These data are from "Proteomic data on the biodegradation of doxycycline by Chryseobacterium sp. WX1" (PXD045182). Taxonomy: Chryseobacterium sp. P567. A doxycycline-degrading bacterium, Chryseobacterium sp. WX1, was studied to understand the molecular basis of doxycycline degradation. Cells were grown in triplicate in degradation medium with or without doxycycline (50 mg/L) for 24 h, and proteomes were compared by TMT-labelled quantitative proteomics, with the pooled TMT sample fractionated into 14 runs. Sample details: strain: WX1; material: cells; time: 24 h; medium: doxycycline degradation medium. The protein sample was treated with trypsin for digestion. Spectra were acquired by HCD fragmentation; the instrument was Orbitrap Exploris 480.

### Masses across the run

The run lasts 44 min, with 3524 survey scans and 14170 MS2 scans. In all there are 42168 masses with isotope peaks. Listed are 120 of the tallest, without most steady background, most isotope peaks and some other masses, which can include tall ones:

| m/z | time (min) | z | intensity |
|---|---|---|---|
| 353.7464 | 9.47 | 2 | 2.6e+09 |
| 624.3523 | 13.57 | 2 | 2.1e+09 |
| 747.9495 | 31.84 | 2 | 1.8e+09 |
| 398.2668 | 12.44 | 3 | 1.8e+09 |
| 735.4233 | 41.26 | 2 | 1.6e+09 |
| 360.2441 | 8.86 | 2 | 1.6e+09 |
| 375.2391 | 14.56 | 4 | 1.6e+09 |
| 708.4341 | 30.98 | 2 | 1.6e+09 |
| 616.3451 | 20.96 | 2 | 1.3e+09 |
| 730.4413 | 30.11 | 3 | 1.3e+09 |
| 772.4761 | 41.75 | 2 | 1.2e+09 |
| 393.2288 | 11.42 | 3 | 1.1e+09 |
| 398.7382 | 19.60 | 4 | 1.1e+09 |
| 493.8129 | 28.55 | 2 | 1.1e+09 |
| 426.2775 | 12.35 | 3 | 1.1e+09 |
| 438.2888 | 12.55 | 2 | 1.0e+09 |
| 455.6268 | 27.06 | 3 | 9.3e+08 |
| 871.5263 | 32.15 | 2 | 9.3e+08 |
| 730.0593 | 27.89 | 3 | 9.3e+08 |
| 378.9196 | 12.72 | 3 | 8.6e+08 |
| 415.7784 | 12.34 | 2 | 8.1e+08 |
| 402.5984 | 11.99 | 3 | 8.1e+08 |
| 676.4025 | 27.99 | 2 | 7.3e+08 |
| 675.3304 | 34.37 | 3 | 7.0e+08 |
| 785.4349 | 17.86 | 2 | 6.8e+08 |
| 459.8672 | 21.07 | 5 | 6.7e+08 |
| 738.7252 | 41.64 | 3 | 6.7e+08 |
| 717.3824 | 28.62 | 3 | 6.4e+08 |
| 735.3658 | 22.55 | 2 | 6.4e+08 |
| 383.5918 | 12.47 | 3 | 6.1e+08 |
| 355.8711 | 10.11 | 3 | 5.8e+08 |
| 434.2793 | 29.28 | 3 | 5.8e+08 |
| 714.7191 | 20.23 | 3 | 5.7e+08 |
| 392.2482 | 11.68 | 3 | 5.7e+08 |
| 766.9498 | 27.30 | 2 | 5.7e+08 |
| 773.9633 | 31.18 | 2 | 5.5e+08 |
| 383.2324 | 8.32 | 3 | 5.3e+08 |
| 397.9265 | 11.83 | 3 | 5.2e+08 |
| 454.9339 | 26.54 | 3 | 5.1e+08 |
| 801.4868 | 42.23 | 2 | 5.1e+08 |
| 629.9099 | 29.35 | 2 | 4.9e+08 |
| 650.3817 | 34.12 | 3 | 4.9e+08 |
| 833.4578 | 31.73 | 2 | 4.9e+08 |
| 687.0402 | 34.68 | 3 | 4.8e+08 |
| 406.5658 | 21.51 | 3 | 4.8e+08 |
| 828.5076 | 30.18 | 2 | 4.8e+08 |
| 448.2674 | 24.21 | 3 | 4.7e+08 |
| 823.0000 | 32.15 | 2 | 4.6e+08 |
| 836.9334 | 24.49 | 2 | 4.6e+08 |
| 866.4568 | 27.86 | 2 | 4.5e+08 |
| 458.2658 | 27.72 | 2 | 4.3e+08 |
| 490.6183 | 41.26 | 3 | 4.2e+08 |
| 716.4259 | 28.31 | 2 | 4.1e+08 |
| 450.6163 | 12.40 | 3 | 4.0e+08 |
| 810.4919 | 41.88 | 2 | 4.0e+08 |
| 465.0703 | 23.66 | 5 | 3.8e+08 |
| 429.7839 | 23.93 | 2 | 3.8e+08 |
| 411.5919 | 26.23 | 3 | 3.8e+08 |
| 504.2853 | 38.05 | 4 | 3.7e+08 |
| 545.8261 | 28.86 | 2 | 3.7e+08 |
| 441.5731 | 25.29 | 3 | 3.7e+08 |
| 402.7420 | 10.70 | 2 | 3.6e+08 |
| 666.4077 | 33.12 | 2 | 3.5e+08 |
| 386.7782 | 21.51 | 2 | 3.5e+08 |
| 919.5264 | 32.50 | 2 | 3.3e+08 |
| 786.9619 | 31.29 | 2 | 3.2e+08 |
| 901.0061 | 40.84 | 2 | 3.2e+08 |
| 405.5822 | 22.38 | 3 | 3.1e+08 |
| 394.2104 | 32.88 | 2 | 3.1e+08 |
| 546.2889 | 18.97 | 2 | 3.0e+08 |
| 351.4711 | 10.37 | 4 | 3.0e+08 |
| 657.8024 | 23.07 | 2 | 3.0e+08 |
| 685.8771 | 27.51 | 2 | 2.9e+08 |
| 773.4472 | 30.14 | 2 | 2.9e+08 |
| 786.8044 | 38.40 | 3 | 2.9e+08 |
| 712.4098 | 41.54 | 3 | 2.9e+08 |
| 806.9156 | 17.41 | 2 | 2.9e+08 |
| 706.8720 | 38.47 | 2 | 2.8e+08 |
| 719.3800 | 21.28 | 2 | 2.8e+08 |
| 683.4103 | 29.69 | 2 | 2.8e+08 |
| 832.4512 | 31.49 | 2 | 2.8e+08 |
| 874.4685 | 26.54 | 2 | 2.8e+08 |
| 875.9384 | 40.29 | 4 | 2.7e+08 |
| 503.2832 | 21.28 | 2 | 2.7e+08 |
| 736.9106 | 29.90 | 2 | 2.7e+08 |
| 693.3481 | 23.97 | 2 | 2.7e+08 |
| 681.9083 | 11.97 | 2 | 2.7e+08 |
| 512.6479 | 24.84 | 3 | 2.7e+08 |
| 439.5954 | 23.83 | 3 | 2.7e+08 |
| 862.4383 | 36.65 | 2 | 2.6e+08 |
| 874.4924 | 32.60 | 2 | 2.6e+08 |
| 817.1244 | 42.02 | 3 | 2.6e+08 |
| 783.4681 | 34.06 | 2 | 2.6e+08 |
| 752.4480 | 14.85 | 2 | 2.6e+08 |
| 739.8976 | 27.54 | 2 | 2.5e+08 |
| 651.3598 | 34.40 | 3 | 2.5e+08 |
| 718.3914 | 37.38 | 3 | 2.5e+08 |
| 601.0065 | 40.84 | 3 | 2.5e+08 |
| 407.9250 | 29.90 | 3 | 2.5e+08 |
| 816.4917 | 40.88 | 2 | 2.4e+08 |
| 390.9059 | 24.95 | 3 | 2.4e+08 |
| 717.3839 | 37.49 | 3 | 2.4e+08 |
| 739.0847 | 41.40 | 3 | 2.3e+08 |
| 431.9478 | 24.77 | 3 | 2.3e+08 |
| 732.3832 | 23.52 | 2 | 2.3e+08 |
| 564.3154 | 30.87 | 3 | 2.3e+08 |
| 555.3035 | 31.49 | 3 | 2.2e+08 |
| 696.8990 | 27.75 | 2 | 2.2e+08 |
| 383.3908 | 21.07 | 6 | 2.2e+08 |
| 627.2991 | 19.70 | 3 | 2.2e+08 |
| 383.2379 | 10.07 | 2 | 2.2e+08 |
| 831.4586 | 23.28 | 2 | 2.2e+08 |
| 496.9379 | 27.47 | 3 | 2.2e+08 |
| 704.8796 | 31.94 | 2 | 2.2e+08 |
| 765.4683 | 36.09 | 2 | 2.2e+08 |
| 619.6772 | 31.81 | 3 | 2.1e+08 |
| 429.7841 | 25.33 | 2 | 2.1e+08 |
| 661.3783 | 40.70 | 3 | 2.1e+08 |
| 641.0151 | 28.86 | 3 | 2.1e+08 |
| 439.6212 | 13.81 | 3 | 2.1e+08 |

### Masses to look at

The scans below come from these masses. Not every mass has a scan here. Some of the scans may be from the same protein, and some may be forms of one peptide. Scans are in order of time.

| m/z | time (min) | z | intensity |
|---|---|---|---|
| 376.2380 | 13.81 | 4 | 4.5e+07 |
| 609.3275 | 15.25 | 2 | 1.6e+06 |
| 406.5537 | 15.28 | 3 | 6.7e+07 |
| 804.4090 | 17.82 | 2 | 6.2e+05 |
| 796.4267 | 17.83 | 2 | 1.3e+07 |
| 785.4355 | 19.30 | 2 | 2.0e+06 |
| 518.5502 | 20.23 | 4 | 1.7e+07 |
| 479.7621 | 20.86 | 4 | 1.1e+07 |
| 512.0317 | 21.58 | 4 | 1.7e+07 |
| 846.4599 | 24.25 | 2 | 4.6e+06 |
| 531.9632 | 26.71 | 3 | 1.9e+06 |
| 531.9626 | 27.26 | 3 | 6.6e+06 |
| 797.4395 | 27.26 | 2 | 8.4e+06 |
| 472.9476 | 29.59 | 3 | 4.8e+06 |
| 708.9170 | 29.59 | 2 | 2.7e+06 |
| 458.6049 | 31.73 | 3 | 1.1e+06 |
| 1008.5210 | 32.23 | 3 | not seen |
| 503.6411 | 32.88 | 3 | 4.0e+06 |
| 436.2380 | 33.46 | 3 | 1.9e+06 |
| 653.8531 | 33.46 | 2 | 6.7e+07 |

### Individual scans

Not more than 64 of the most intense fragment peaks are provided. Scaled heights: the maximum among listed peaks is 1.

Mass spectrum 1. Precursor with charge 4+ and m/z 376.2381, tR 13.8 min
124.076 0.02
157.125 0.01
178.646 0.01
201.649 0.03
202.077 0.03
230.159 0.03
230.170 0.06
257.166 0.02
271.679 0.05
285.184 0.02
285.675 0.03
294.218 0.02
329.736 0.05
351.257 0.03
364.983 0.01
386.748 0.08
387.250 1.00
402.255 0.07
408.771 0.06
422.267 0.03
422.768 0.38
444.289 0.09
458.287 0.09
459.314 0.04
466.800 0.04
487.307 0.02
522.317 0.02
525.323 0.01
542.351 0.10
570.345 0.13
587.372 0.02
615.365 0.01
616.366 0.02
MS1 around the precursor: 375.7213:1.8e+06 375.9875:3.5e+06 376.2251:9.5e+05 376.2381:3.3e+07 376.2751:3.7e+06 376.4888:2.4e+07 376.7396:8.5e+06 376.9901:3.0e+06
Ions assigned:
387.250 → b3^2+
422.768 → b4^2+
570.345 → y3-NH3
458.287 → b5^2+
230.170 → whole tag
329.736 → b2^2+
459.314 → y2
230.159 → y2^2+
285.675 → y3-NH3^2+
587.372 → y3
285.184 → y3-H2O^2+
294.218 → b1^2+
522.317 → b6^2+
Best match: [+229.1629]-K[+229.1629]ADAAQT[-18.0106]K[+229.1629], strong, 90%
Source protein: OmpH family outer membrane protein (EU348_12730, A0A411DNX3, Chryseobacterium indologenes)

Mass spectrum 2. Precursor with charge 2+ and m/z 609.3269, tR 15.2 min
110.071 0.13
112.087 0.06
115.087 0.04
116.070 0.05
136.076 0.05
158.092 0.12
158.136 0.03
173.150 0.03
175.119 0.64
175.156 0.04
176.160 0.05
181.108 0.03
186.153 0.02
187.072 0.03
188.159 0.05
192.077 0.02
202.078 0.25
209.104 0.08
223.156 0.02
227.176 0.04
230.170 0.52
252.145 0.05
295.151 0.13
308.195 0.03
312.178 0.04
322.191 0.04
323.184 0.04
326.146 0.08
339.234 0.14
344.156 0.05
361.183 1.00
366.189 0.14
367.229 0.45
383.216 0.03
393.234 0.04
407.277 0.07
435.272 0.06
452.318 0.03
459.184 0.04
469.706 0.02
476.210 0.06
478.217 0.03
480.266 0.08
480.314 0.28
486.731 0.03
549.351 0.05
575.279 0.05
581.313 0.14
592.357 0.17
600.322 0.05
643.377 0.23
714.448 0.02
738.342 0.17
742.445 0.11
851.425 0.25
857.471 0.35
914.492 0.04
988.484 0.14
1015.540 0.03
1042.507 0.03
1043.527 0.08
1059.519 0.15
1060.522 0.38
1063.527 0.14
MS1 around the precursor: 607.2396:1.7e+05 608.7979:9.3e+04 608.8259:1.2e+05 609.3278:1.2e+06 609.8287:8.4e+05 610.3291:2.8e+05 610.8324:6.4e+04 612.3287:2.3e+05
Ions assigned:
361.183 → y3
175.119 → y1
230.170 → whole tag
367.229 → b1
857.471 → b5
480.314 → b2
851.425 → y7
643.377 → b3
738.342 → y6
339.234 → a1
110.071 → imm. H
158.092 → y1-NH3
742.445 → b4
1043.527 → b7
476.210 → y4
112.087 → imm. R-NH3
344.156 → y3-NH3
136.076 → imm. Y
600.322 → p-H2O^2+
575.279 → y5
459.184 → y4-NH3
914.492 → b6
452.318 → a2
187.072 → internal GE
1015.540 → a7
714.448 → a4
Best match: [+229.1629]-HLYVN[+0.9840]GER, weak, 50%; or [+229.1629]-HIYVN[+0.9840]GER, weak, 50%
These differ only by I and L, which have the same mass.
Source protein: Uncharacterized protein (AOB46_09975, A0A0N1KTA8, Chryseobacterium indologenes)

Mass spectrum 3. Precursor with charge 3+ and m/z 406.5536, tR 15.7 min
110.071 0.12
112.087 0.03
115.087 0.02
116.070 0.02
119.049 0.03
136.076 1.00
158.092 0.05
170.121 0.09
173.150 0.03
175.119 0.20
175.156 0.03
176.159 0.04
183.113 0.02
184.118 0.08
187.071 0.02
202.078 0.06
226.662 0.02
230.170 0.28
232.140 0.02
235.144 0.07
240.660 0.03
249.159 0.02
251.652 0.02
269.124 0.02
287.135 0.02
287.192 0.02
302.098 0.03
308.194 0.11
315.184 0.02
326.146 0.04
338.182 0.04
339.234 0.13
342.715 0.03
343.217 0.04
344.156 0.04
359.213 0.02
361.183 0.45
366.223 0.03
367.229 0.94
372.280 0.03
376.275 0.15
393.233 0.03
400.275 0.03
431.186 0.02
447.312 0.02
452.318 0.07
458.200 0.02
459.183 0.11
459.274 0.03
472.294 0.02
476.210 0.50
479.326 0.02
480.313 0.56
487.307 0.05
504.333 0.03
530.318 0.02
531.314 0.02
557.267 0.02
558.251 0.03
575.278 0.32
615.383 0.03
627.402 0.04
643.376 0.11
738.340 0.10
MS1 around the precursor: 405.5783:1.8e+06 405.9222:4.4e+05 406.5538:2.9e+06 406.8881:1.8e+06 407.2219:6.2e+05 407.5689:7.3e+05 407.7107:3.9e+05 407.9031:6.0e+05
Ions assigned:
136.076 → imm. Y
367.229 → b1
480.313 → b2
476.210 → y4
361.183 → y3
575.278 → y5
230.170 → whole tag
175.119 → y1
339.234 → a1
110.071 → imm. H
459.183 → y4-NH3
643.376 → b3
738.340 → y6
184.118 → b1^2+
452.318 → a2
158.092 → y1-NH3
344.156 → y3-NH3
240.660 → b2^2+
615.383 → a3
558.251 → y5-NH3
112.087 → imm. R-NH3
302.098 → internal N[+0.9840]GE
458.200 → y4-H2O
187.071 → internal GE
287.135 → y2-NH3
557.267 → y5-H2O
Best match: [+229.1629]-HLYVN[+0.9840]GER, weak, 50%; or [+229.1629]-HIYVN[+0.9840]GER, weak, 50%
These differ only by I and L, which have the same mass.
Source protein: Uncharacterized protein (AOB46_09975, A0A0N1KTA8, Chryseobacterium indologenes)

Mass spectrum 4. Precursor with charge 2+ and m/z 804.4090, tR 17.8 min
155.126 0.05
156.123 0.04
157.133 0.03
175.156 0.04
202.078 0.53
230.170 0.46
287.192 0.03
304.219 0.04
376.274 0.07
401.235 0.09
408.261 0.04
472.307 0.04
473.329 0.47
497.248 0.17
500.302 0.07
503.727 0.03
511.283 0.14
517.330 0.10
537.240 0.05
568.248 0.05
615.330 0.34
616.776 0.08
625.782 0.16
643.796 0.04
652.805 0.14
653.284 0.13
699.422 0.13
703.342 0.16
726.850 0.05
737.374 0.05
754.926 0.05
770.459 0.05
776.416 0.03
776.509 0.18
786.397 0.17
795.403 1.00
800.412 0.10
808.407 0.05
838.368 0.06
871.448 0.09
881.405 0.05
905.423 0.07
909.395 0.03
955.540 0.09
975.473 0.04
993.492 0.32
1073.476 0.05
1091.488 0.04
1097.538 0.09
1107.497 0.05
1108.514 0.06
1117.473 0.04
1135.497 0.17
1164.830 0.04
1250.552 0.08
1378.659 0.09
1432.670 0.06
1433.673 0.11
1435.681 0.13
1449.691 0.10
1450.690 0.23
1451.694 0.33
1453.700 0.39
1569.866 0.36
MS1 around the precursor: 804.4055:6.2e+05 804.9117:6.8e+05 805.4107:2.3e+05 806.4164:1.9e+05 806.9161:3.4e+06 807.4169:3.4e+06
Ions assigned:
795.403 → p-H2O^2+
473.329 → y2
230.170 → whole tag
615.330 → b4
993.492 → y7
497.248 → y7^2+
1135.497 → b9
652.805 → y10-NH3^2+
800.412 → b6
871.448 → b7
401.235 → b2
905.423 → y6-NH3
376.274 → y1
500.302 → b3
1108.514 → y8
808.407 → y5
737.374 → y4
1107.497 → a9
472.307 → a3
1091.488 → y8-NH3
975.473 → y7-H2O
1117.473 → b9-H2O
287.192 → b1
Best match: [+229.1629]-GNVDANAPEPK[+229.1629] with a calcium ion in place of two protons (+37.947 Da) (unlocalised), strong, 90%
Source protein: DUF1573 domain-containing protein (EU348_05225, A0A411DJT0, Chryseobacterium indologenes)

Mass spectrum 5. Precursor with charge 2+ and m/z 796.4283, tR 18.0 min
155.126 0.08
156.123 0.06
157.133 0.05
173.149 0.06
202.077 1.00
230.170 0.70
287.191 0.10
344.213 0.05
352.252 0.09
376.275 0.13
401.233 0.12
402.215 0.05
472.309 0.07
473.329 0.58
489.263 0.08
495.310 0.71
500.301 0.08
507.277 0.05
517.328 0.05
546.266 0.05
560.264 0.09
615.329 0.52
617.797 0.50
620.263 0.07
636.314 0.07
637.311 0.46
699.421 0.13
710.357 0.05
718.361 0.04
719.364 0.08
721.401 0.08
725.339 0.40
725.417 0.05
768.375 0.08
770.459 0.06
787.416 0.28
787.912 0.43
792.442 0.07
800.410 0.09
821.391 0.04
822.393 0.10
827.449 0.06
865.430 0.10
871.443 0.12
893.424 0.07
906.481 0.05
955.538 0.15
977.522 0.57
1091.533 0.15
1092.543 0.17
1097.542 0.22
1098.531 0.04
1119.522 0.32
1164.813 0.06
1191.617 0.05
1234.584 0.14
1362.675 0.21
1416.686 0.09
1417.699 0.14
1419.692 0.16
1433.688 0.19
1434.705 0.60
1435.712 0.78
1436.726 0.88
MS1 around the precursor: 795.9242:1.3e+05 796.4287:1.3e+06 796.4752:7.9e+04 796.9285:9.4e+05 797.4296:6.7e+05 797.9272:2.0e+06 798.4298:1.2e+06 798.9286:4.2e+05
Relative to scan 4, the neutral mass is about 15.96 Da lighter. Shared peaks include that scan's b1, b2, b3, b4, b6, b7, y1 and y2. Shifted by that mass, divided by the ion's charge: that scan's b9 to 1119.522, y4 to 721.401, y5 to 792.442, y7 to 977.522, y7^2+ to 489.263.
Ions assigned:
230.170 → whole tag
473.329 → y2
977.522 → y7
615.329 → b4
787.912 → p-NH3^2+
1119.522 → b9
787.416 → p-H2O^2+
1092.543 → y8
1091.533 → a9
376.275 → y1
401.233 → b2
871.443 → b7
287.191 → b1
800.410 → b6
500.301 → b3
489.263 → y7^2+
721.401 → y4
792.442 → y5
472.309 → a3
906.481 → y6
1191.617 → y9
Best match: [+229.1629]-GNVDANAPEPK[+229.1629] + a sodium ion in place of a proton (+21.982 Da) (site open), strong, 90%
Source protein: DUF1573 domain-containing protein (EU348_05225, A0A411DJT0, Chryseobacterium indologenes)

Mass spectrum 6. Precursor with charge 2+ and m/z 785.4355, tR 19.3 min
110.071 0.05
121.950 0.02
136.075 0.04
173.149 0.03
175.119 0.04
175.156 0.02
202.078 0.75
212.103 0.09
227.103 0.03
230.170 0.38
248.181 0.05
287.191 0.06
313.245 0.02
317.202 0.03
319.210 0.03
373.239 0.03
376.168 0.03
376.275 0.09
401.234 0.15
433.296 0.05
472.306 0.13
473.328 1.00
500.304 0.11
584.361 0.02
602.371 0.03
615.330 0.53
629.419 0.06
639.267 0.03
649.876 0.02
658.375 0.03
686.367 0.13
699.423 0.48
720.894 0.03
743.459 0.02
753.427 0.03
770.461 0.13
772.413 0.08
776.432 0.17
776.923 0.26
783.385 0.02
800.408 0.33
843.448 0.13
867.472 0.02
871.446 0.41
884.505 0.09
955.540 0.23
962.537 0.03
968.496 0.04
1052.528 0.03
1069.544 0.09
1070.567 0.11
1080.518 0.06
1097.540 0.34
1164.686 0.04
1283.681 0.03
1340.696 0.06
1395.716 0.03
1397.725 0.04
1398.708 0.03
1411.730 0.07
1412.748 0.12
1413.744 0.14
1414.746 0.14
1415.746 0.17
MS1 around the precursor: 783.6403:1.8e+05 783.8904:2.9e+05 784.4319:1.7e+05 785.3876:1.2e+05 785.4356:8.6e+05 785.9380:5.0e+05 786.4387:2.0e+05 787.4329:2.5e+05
Against scan 5, the neutral mass is about 21.99 Da lighter. Recurring here: scan 5's b1, b2, b3, b4, b6, b7, y1 and y2. Moved by the same mass: that scan's b9 to 1097.540, y4 to 699.423, y5 to 770.461, y6 to 884.505, y7 to 955.540.
Ions assigned:
473.328 → y2
615.330 → b4
699.423 → y4
871.446 → b7
230.170 → whole tag
1097.540 → b9
800.408 → b6
776.923 → p-NH3^2+
955.540 → y7
776.432 → p-H2O^2+
401.234 → b2
770.461 → y5
686.367 → b5
472.306 → a3
843.448 → a7
500.304 → b3
1070.567 → y8
376.275 → y1
884.505 → y6
1069.544 → a9
772.413 → a6
1080.518 → b9-NH3
287.191 → b1
968.496 → b8
373.239 → a2
602.371 → y3
658.375 → a5
227.103 → internal PE
753.427 → y5-NH3
1283.681 → y10
867.472 → y6-NH3
584.361 → y3-H2O
783.385 → b6-NH3
Best match: [+229.1629]-GNVDANAPEPK[+229.1629], very strong, 99%
Source protein: DUF1573 domain-containing protein (EU348_05225, A0A411DJT0, Chryseobacterium indologenes)

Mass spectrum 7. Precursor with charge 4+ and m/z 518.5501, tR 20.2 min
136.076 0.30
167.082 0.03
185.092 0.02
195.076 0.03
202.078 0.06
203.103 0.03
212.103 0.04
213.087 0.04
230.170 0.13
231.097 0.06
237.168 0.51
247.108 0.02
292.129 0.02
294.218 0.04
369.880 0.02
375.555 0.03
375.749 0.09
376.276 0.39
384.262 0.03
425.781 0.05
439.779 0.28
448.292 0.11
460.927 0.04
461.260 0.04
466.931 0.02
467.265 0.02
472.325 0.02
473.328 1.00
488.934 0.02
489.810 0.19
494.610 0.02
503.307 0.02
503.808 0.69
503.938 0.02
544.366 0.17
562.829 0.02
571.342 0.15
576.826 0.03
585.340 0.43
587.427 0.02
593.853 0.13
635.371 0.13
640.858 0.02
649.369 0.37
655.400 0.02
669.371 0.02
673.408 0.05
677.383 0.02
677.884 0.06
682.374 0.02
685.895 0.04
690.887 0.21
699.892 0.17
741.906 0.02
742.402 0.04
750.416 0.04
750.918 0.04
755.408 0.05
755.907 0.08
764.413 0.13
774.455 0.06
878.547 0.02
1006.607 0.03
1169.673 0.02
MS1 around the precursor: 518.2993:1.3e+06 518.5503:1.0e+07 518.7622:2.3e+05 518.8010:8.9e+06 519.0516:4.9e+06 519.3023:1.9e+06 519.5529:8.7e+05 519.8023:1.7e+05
Ions assigned:
473.328 → y2
503.808 → b4^2+
237.168 → y2^2+
585.340 → b5^2+
376.276 → y1
649.369 → b6^2+
136.076 → imm. Y
439.779 → b3^2+
690.887 → b7-H2O^2+
544.366 → y3
699.892 → b7^2+
764.413 → b8^2+
230.170 → whole tag
375.749 → b2^2+
755.907 → b8-NH3^2+
231.097 → internal TE
774.455 → y5
755.408 → b8-H2O^2+
673.408 → y4
213.087 → internal TE-H2O
294.218 → b1^2+
576.826 → b5-NH3^2+
203.103 → internal TE-CO
1006.607 → b4
587.427 → b1
292.129 → internal YQ
655.400 → y4-H2O
1169.673 → b5
878.547 → b3
640.858 → b6-NH3^2+
Best match: [+229.1629]-K[+229.1629]YQQYQTEAPK[+229.1629], very strong, 99%
Source protein: OmpH family outer membrane protein (EU348_12730, A0A411DNX3, Chryseobacterium indologenes)

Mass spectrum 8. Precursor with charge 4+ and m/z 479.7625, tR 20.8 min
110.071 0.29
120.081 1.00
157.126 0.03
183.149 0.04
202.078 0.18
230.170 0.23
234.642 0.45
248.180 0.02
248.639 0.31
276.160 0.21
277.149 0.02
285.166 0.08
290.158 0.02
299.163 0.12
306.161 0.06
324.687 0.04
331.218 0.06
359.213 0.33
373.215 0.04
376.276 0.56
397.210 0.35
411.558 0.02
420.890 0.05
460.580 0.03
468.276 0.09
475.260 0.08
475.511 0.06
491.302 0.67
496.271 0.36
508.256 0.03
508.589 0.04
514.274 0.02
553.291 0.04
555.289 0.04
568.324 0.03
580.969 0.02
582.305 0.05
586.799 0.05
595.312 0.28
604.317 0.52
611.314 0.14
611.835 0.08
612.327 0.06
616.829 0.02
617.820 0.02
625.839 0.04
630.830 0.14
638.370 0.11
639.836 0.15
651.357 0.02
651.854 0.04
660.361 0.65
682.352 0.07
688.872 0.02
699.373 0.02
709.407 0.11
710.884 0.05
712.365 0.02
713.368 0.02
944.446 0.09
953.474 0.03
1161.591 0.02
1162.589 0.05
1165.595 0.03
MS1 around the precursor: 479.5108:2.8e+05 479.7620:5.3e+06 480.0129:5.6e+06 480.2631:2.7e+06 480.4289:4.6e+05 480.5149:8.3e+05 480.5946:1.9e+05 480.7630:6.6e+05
Ions assigned:
120.081 → imm. F
491.302 → y2
660.361 → y9^2+
376.276 → y1
604.317 → b8^2+
496.271 → b2
359.213 → b1
248.639 → b2^2+
110.071 → imm. H
595.312 → b8-H2O^2+
230.170 → whole tag
639.836 → b9^2+
630.830 → b9-H2O^2+
611.314 → internal PIRED
299.163 → b3^2+
638.370 → y3
709.407 → y4
468.276 → a2
475.260 → p-H2O^4+
611.835 → y8^2+
682.352 → internal PIREDA
331.218 → a1
475.511 → p-H2O^4+ M+1
710.884 → y10^2+
555.289 → y7^2+
651.854 → y9-NH3^2+
953.474 → y6
651.357 → y9-H2O^2+
713.368 → b10^2+
290.158 → b3-H2O^2+
Best match: [+229.1629]-EHTPIREDAFDK[+229.1629], very strong, 99%
Source protein: a variant or close relative of GTP cyclohydrolase 1 (folE, A0A0N0IVD2, Chryseobacterium indologenes)

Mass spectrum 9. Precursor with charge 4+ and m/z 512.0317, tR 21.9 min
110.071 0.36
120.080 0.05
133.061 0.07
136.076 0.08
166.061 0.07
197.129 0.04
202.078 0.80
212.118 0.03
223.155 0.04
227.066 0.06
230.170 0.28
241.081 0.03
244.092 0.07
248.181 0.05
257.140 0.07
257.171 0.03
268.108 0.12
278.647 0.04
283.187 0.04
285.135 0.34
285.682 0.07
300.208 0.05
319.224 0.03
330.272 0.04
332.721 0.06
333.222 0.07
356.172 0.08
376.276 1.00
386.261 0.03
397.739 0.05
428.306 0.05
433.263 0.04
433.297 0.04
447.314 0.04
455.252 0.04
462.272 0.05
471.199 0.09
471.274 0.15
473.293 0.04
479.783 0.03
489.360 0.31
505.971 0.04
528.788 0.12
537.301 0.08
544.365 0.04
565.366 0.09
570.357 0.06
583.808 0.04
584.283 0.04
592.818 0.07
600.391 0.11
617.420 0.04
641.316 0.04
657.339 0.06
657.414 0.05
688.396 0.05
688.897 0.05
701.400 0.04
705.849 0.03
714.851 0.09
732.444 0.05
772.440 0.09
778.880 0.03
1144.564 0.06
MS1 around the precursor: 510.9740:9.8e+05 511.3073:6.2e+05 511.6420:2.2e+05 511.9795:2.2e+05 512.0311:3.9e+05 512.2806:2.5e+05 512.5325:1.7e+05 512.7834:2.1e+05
Ions assigned:
376.276 → y1
110.071 → imm. H
285.135 → b2
489.360 → y2
230.170 → whole tag
471.274 → b6^2+
528.788 → b7^2+
600.391 → y3-NH3
471.199 → b4
714.851 → b10^2+
356.172 → b3
592.818 → b8^2+
257.140 → a2
244.092 → internal DQ
657.339 → b9^2+
657.414 → internal ADIK[+229.1629]
120.080 → imm. F
462.272 → b6-H2O^2+
732.444 → y4
617.420 → y3
701.400 → internal DIK[+229.1629]D
583.808 → b8-H2O^2+
584.283 → b5
473.293 → internal K[+229.1629]D
778.880 → b11^2+
705.849 → b10-H2O^2+
Best match: FHADIK[+229.1629]DQEDQIK[+229.1629], very strong, 99%
Source protein: Zinc ribbon domain (EU348_08440, A0A411DLF6, Chryseobacterium indologenes)

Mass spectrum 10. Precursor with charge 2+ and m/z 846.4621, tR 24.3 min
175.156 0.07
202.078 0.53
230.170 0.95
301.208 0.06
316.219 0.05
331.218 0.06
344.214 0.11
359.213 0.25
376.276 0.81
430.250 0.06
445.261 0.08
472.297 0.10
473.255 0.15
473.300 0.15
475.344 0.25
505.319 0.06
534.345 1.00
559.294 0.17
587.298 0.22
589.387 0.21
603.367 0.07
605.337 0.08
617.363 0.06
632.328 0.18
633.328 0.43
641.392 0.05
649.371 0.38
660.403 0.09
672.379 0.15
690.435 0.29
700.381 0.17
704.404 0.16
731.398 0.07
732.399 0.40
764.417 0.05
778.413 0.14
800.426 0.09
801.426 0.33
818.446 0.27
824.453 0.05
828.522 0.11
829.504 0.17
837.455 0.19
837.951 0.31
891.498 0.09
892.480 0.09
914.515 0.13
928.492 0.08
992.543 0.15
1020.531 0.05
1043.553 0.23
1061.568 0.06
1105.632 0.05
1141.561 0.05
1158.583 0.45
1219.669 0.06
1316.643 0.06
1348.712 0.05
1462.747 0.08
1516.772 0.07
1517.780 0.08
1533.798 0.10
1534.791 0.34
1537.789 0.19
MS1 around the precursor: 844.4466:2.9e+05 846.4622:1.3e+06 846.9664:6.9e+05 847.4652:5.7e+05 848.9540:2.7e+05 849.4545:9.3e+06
Ions assigned:
230.170 → whole tag
376.276 → y1
837.951 → p-NH3^2+
837.455 → p-H2O^2+
559.294 → b3
672.379 → b4
800.426 → b5
892.480 → y5
928.492 → b6
505.319 → y2
430.250 → b2
301.208 → b1
1316.643 → b9
764.417 → y4
1020.531 → y6
Best match: [+229.1629]-AEEIQQMQEK[+229.1629], strong, 90%
Source protein: OmpH family outer membrane protein (EU348_12730, A0A411DNX3, Chryseobacterium indologenes)

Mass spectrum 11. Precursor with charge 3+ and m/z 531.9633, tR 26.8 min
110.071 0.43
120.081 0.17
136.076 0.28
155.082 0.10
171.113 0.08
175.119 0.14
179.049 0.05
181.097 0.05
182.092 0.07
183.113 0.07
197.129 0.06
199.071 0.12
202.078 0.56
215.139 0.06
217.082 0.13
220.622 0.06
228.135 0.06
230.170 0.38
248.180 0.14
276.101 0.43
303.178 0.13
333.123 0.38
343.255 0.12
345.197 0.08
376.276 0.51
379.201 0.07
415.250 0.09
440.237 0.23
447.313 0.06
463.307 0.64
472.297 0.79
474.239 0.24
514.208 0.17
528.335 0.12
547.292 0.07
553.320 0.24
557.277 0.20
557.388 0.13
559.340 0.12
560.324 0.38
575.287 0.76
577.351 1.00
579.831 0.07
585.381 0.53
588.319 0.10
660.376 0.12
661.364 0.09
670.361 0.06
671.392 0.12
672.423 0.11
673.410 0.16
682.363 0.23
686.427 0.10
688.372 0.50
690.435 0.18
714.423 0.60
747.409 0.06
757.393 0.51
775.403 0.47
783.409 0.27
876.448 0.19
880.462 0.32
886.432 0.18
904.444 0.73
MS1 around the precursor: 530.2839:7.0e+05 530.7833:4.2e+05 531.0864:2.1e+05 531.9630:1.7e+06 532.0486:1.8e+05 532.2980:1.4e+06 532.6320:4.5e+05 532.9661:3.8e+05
Ions assigned:
577.351 → y3
575.287 → b3
904.444 → b6
463.307 → y2
757.393 → b5-H2O
376.276 → y1
688.372 → b4
775.403 → b5
560.324 → y3-NH3
230.170 → whole tag
474.239 → b2
557.277 → b3-H2O
876.448 → a6
690.435 → y4
886.432 → b6-H2O
673.410 → y4-NH3
217.082 → internal SE
660.376 → a4
559.340 → y3-H2O
199.071 → internal SE-H2O
672.423 → y4-H2O
345.197 → b1
547.292 → a3
670.361 → b4-H2O
747.409 → a5
215.139 → internal TL
197.129 → internal TL-H2O
228.135 → internal LN
Best match: [+229.1629]-N[+0.9840]ETLSELNSK[+229.1629], very strong, 99%
Source protein: a variant or close relative of Zinc ribbon domain (EU348_08440, A0A411DLF6, Chryseobacterium indologenes)

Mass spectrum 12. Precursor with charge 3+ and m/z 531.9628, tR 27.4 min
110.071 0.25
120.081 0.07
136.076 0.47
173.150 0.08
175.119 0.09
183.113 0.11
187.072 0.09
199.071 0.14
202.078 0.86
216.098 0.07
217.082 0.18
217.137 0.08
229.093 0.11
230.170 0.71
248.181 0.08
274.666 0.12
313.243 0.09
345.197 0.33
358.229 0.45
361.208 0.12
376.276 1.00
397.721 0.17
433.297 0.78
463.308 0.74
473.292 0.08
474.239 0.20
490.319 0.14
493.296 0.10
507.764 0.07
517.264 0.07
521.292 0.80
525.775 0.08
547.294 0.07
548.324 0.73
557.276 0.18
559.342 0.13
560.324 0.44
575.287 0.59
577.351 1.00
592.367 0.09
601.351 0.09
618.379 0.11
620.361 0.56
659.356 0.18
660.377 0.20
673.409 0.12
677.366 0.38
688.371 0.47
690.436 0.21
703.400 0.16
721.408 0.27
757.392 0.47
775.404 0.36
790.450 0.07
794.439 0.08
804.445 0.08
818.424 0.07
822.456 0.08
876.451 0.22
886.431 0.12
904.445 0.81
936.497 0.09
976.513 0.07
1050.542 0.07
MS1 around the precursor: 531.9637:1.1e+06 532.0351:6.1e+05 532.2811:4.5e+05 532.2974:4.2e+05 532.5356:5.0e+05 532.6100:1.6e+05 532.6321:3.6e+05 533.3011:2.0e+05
Same precursor as scan 11. Shared peaks include scan 11's b3, b4, b5, b6, y1, y2, y3 and y4.
Ions assigned:
376.276 → y1
577.351 → y3
904.445 → b6
463.308 → y2
230.170 → whole tag
575.287 → b3
688.371 → b4
757.392 → b5-H2O
560.324 → y3-NH3
775.404 → b5
345.197 → b1
876.451 → a6
690.436 → y4
474.239 → b2
660.377 → a4
217.082 → internal SE
557.276 → b3-H2O
199.071 → internal SE-H2O
559.342 → y3-H2O
886.431 → b6-H2O
673.409 → y4-NH3
547.294 → a3
Best match: [+229.1629]-N[+0.9840]ETLSELNSK[+229.1629], very strong, 99%
Source protein: a variant or close relative of Zinc ribbon domain (EU348_08440, A0A411DLF6, Chryseobacterium indologenes)

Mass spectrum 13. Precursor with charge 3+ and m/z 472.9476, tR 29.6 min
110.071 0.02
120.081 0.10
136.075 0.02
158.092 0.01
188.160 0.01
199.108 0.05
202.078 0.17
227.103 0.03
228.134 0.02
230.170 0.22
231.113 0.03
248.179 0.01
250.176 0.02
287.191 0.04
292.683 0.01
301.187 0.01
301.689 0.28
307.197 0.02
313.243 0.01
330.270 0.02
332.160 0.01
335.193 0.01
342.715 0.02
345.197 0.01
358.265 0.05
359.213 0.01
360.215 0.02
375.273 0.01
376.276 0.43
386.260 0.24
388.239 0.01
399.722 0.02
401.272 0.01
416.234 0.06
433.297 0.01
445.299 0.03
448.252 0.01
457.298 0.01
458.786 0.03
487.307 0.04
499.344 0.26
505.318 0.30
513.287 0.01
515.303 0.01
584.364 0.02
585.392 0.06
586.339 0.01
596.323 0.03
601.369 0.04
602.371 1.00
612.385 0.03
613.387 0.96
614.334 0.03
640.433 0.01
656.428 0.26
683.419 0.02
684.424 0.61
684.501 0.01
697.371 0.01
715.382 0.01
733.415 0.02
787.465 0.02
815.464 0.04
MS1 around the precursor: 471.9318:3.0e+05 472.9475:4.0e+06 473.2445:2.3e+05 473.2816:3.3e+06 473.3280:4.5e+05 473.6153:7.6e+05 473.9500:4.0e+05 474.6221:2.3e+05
Ions assigned:
602.371 → y3
613.387 → b4
684.424 → b5
376.276 → y1
505.318 → y2
301.689 → y3^2+
499.344 → b3
656.428 → a5
386.260 → b2
230.170 → whole tag
585.392 → a4
358.265 → a2
199.108 → internal PE-CO
815.464 → b6
487.307 → y2-H2O
287.191 → b1
227.103 → internal PE
733.415 → y4
228.134 → internal LN
787.465 → a6
584.364 → y3-H2O
292.683 → y3-H2O^2+
Best match: [+229.1629]-GVLNAMPEK[+229.1629], very strong, 99%
Source protein: OmpH family outer membrane protein (EU348_12730, A0A411DNX3, Chryseobacterium indologenes)

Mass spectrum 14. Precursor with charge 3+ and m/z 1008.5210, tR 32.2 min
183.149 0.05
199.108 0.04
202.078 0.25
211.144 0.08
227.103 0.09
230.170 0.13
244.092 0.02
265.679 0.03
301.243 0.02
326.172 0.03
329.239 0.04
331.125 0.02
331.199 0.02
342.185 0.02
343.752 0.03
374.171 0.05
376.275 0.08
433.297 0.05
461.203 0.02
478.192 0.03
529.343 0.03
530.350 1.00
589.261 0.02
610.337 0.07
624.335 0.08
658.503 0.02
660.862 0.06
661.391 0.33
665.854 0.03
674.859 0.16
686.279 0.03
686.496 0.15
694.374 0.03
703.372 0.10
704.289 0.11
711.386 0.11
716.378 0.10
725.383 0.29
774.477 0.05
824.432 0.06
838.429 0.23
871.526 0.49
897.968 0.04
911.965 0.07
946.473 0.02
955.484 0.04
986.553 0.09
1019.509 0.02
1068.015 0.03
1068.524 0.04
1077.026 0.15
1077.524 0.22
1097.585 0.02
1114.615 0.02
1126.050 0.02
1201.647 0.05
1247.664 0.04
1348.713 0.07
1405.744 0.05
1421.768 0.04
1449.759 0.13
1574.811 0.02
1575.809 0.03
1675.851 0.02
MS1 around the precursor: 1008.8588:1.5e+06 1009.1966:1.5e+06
Ions assigned:
530.350 → y3
871.526 → y6
661.391 → y4
725.383 → b9^2+
838.429 → b11^2+
1077.524 → b15^2+ M+1
674.859 → b8^2+
1077.026 → b15^2+
686.496 → b2
1449.759 → b9
230.170 → whole tag
704.289 → internal PEFSQD
716.378 → b9-H2O^2+
986.553 → y7
227.103 → internal PE
624.335 → b7^2+
376.275 → y1
211.144 → internal PI
911.965 → b12^2+
1348.713 → b8
183.149 → internal PI-CO
1201.647 → y9
774.477 → y5
433.297 → y2
374.171 → internal PEF
955.484 → b13^2+
329.239 → b1
1247.664 → b7
199.108 → internal TP
1421.768 → a9
1068.524 → b15-H2O^2+ M+1
1575.809 → y12 M+1
265.679 → y3^2+
478.192 → internal FSQD
343.752 → b2^2+
326.172 → internal DPI
665.854 → b8-H2O^2+
1068.015 → b15-H2O^2+
1114.615 → y8
1574.811 → y12
658.503 → a2
946.473 → b13-H2O^2+
1675.851 → b11
301.243 → a1
331.199 → y4^2+
342.185 → internal PIM
1097.585 → y8-NH3
589.261 → internal PEFSQ
331.125 → internal SQD
461.203 → internal PEFS
1019.509 → b14^2+
244.092 → internal QD
Best match: [+229.1629]-VK[+229.1629]PSC[+57.0215]GC[+57.0215]TTPEFSQDPIMPGK[+229.1629], very strong, 99%
Source protein: DUF1573 domain-containing protein (EU348_05225, A0A411DJT0, Chryseobacterium indologenes)

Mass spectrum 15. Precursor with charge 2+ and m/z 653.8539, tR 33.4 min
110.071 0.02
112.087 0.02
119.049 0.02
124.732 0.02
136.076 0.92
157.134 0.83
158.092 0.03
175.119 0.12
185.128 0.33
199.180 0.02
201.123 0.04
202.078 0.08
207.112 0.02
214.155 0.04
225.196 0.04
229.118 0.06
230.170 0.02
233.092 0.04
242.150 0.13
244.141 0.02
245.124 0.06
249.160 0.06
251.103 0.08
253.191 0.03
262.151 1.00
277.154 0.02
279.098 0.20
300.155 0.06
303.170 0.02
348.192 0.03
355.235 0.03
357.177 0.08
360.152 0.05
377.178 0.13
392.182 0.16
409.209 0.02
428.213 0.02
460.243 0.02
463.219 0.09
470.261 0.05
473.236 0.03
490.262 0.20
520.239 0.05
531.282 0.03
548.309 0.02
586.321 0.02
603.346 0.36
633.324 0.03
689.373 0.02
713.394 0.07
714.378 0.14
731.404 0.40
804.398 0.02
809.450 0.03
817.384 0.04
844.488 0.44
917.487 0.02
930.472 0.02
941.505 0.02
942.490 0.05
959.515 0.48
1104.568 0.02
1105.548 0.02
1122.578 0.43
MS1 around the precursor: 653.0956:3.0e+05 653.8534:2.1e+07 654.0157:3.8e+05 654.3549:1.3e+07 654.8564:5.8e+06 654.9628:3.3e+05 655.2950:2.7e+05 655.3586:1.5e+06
Ions assigned:
262.151 → y2
136.076 → imm. Y
157.134 → a2
959.515 → y8
844.488 → y7
1122.578 → y9
731.404 → y6
603.346 → y5
185.128 → b2
279.098 → internal YD
490.262 → y4
392.182 → internal LYD
714.378 → y6-NH3
377.178 → y3
242.150 → internal LQ
175.119 → y1
463.219 → b4
251.103 → internal YD-CO
357.177 → internal DLQ
713.394 → y6-H2O
245.124 → y2-NH3
229.118 → internal DL
249.160 → internal LY-CO
520.239 → internal YDLQ
942.490 → y8-NH3
470.261 → internal DLQI
360.152 → y3-NH3
201.123 → internal DL-CO
214.155 → internal LQ-CO
355.235 → internal LQI
158.092 → y1-NH3
473.236 → y4-NH3
348.192 → b3
277.154 → internal LY
1105.548 → y9-NH3
1104.568 → y9-H2O
941.505 → y8-H2O
112.087 → imm. R-NH3
244.141 → y2-H2O
586.321 → y5-NH3
Best match: ALYDLQIIDSR, very strong, 99%
Source protein: Zinc ribbon domain (EU348_08440, A0A411DLF6, Chryseobacterium indologenes)

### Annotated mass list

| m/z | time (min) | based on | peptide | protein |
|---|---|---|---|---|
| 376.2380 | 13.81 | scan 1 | [+229.1629]-K[+229.1629]ADAAQT[-18.0106]K[+229.1629] | OmpH family outer membrane protein (A0A411DNX3) |
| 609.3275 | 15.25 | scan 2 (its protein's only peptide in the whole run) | [+229.1629]-HLYVN[+0.9840]GER (I or L uncertain) | Uncharacterized protein (A0A0N1KTA8) (rests on one peptide) |
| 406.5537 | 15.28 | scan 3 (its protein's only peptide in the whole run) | [+229.1629]-HLYVN[+0.9840]GER (I or L uncertain) | Uncharacterized protein (A0A0N1KTA8) (rests on one peptide) |
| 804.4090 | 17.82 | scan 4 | [+229.1629]-GNVDANAPEPK[+229.1629] and a calcium ion in place of two protons (+37.947 Da), position not fixed by the fragments | DUF1573 domain-containing protein (A0A411DJT0) |
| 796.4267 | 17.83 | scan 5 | [+229.1629]-GNVDANAPEPK[+229.1629], carrying a sodium ion in place of a proton (+21.982 Da) at an undetermined site | DUF1573 domain-containing protein (A0A411DJT0) |
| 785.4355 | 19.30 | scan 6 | [+229.1629]-GNVDANAPEPK[+229.1629] | DUF1573 domain-containing protein (A0A411DJT0) |
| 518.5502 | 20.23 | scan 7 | [+229.1629]-K[+229.1629]YQQYQTEAPK[+229.1629] | OmpH family outer membrane protein (A0A411DNX3) |
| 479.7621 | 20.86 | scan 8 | [+229.1629]-EHTPIREDAFDK[+229.1629] | a variant or close relative of folE |
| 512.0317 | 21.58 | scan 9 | FHADIK[+229.1629]DQEDQIK[+229.1629] | Zinc ribbon domain (A0A411DLF6) |
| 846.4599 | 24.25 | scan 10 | [+229.1629]-AEEIQQMQEK[+229.1629] | OmpH family outer membrane protein (A0A411DNX3) |
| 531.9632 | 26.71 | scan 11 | [+229.1629]-N[+0.9840]ETLSELNSK[+229.1629] | a variant or close relative of Zinc ribbon domain (A0A411DLF6) |
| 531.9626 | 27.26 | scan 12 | [+229.1629]-N[+0.9840]ETLSELNSK[+229.1629] | a variant or close relative of Zinc ribbon domain (A0A411DLF6) |
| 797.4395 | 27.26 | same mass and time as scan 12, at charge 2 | [+229.1629]-N[+0.9840]ETLSELNSK[+229.1629] | a variant or close relative of Zinc ribbon domain (A0A411DLF6) |
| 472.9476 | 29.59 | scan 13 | [+229.1629]-GVLNAMPEK[+229.1629] | OmpH family outer membrane protein (A0A411DNX3) |
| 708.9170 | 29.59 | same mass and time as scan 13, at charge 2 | [+229.1629]-GVLNAMPEK[+229.1629] | OmpH family outer membrane protein (A0A411DNX3) |
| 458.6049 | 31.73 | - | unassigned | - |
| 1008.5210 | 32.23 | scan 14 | [+229.1629]-VK[+229.1629]PSC[+57.0215]GC[+57.0215]TTPEFSQDPIMPGK[+229.1629] | DUF1573 domain-containing protein (A0A411DJT0) |
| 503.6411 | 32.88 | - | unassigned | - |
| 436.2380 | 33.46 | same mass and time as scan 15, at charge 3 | ALYDLQIIDSR | Zinc ribbon domain (A0A411DLF6) |
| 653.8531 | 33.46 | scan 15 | ALYDLQIIDSR | Zinc ribbon domain (A0A411DLF6) |

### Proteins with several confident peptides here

- Scans 1, 7, 10 and 13: 4 peptides of OmpH family outer membrane protein (EU348_12730, A0A411DNX3, Chryseobacterium indologenes). These scans cover residues 32-40, 61-78 and 95-104 of its 167 residues.
- Scans 4, 5, 6 and 14: 2 peptides of DUF1573 domain-containing protein (EU348_05225, A0A411DJT0, Chryseobacterium indologenes). These scans cover residues 59-79 and 117-127 of its 154 residues.
- Scans 9, 11, 12 and 15: 3 peptides of Zinc ribbon domain (EU348_08440, A0A411DLF6, Chryseobacterium indologenes) or of its close relatives.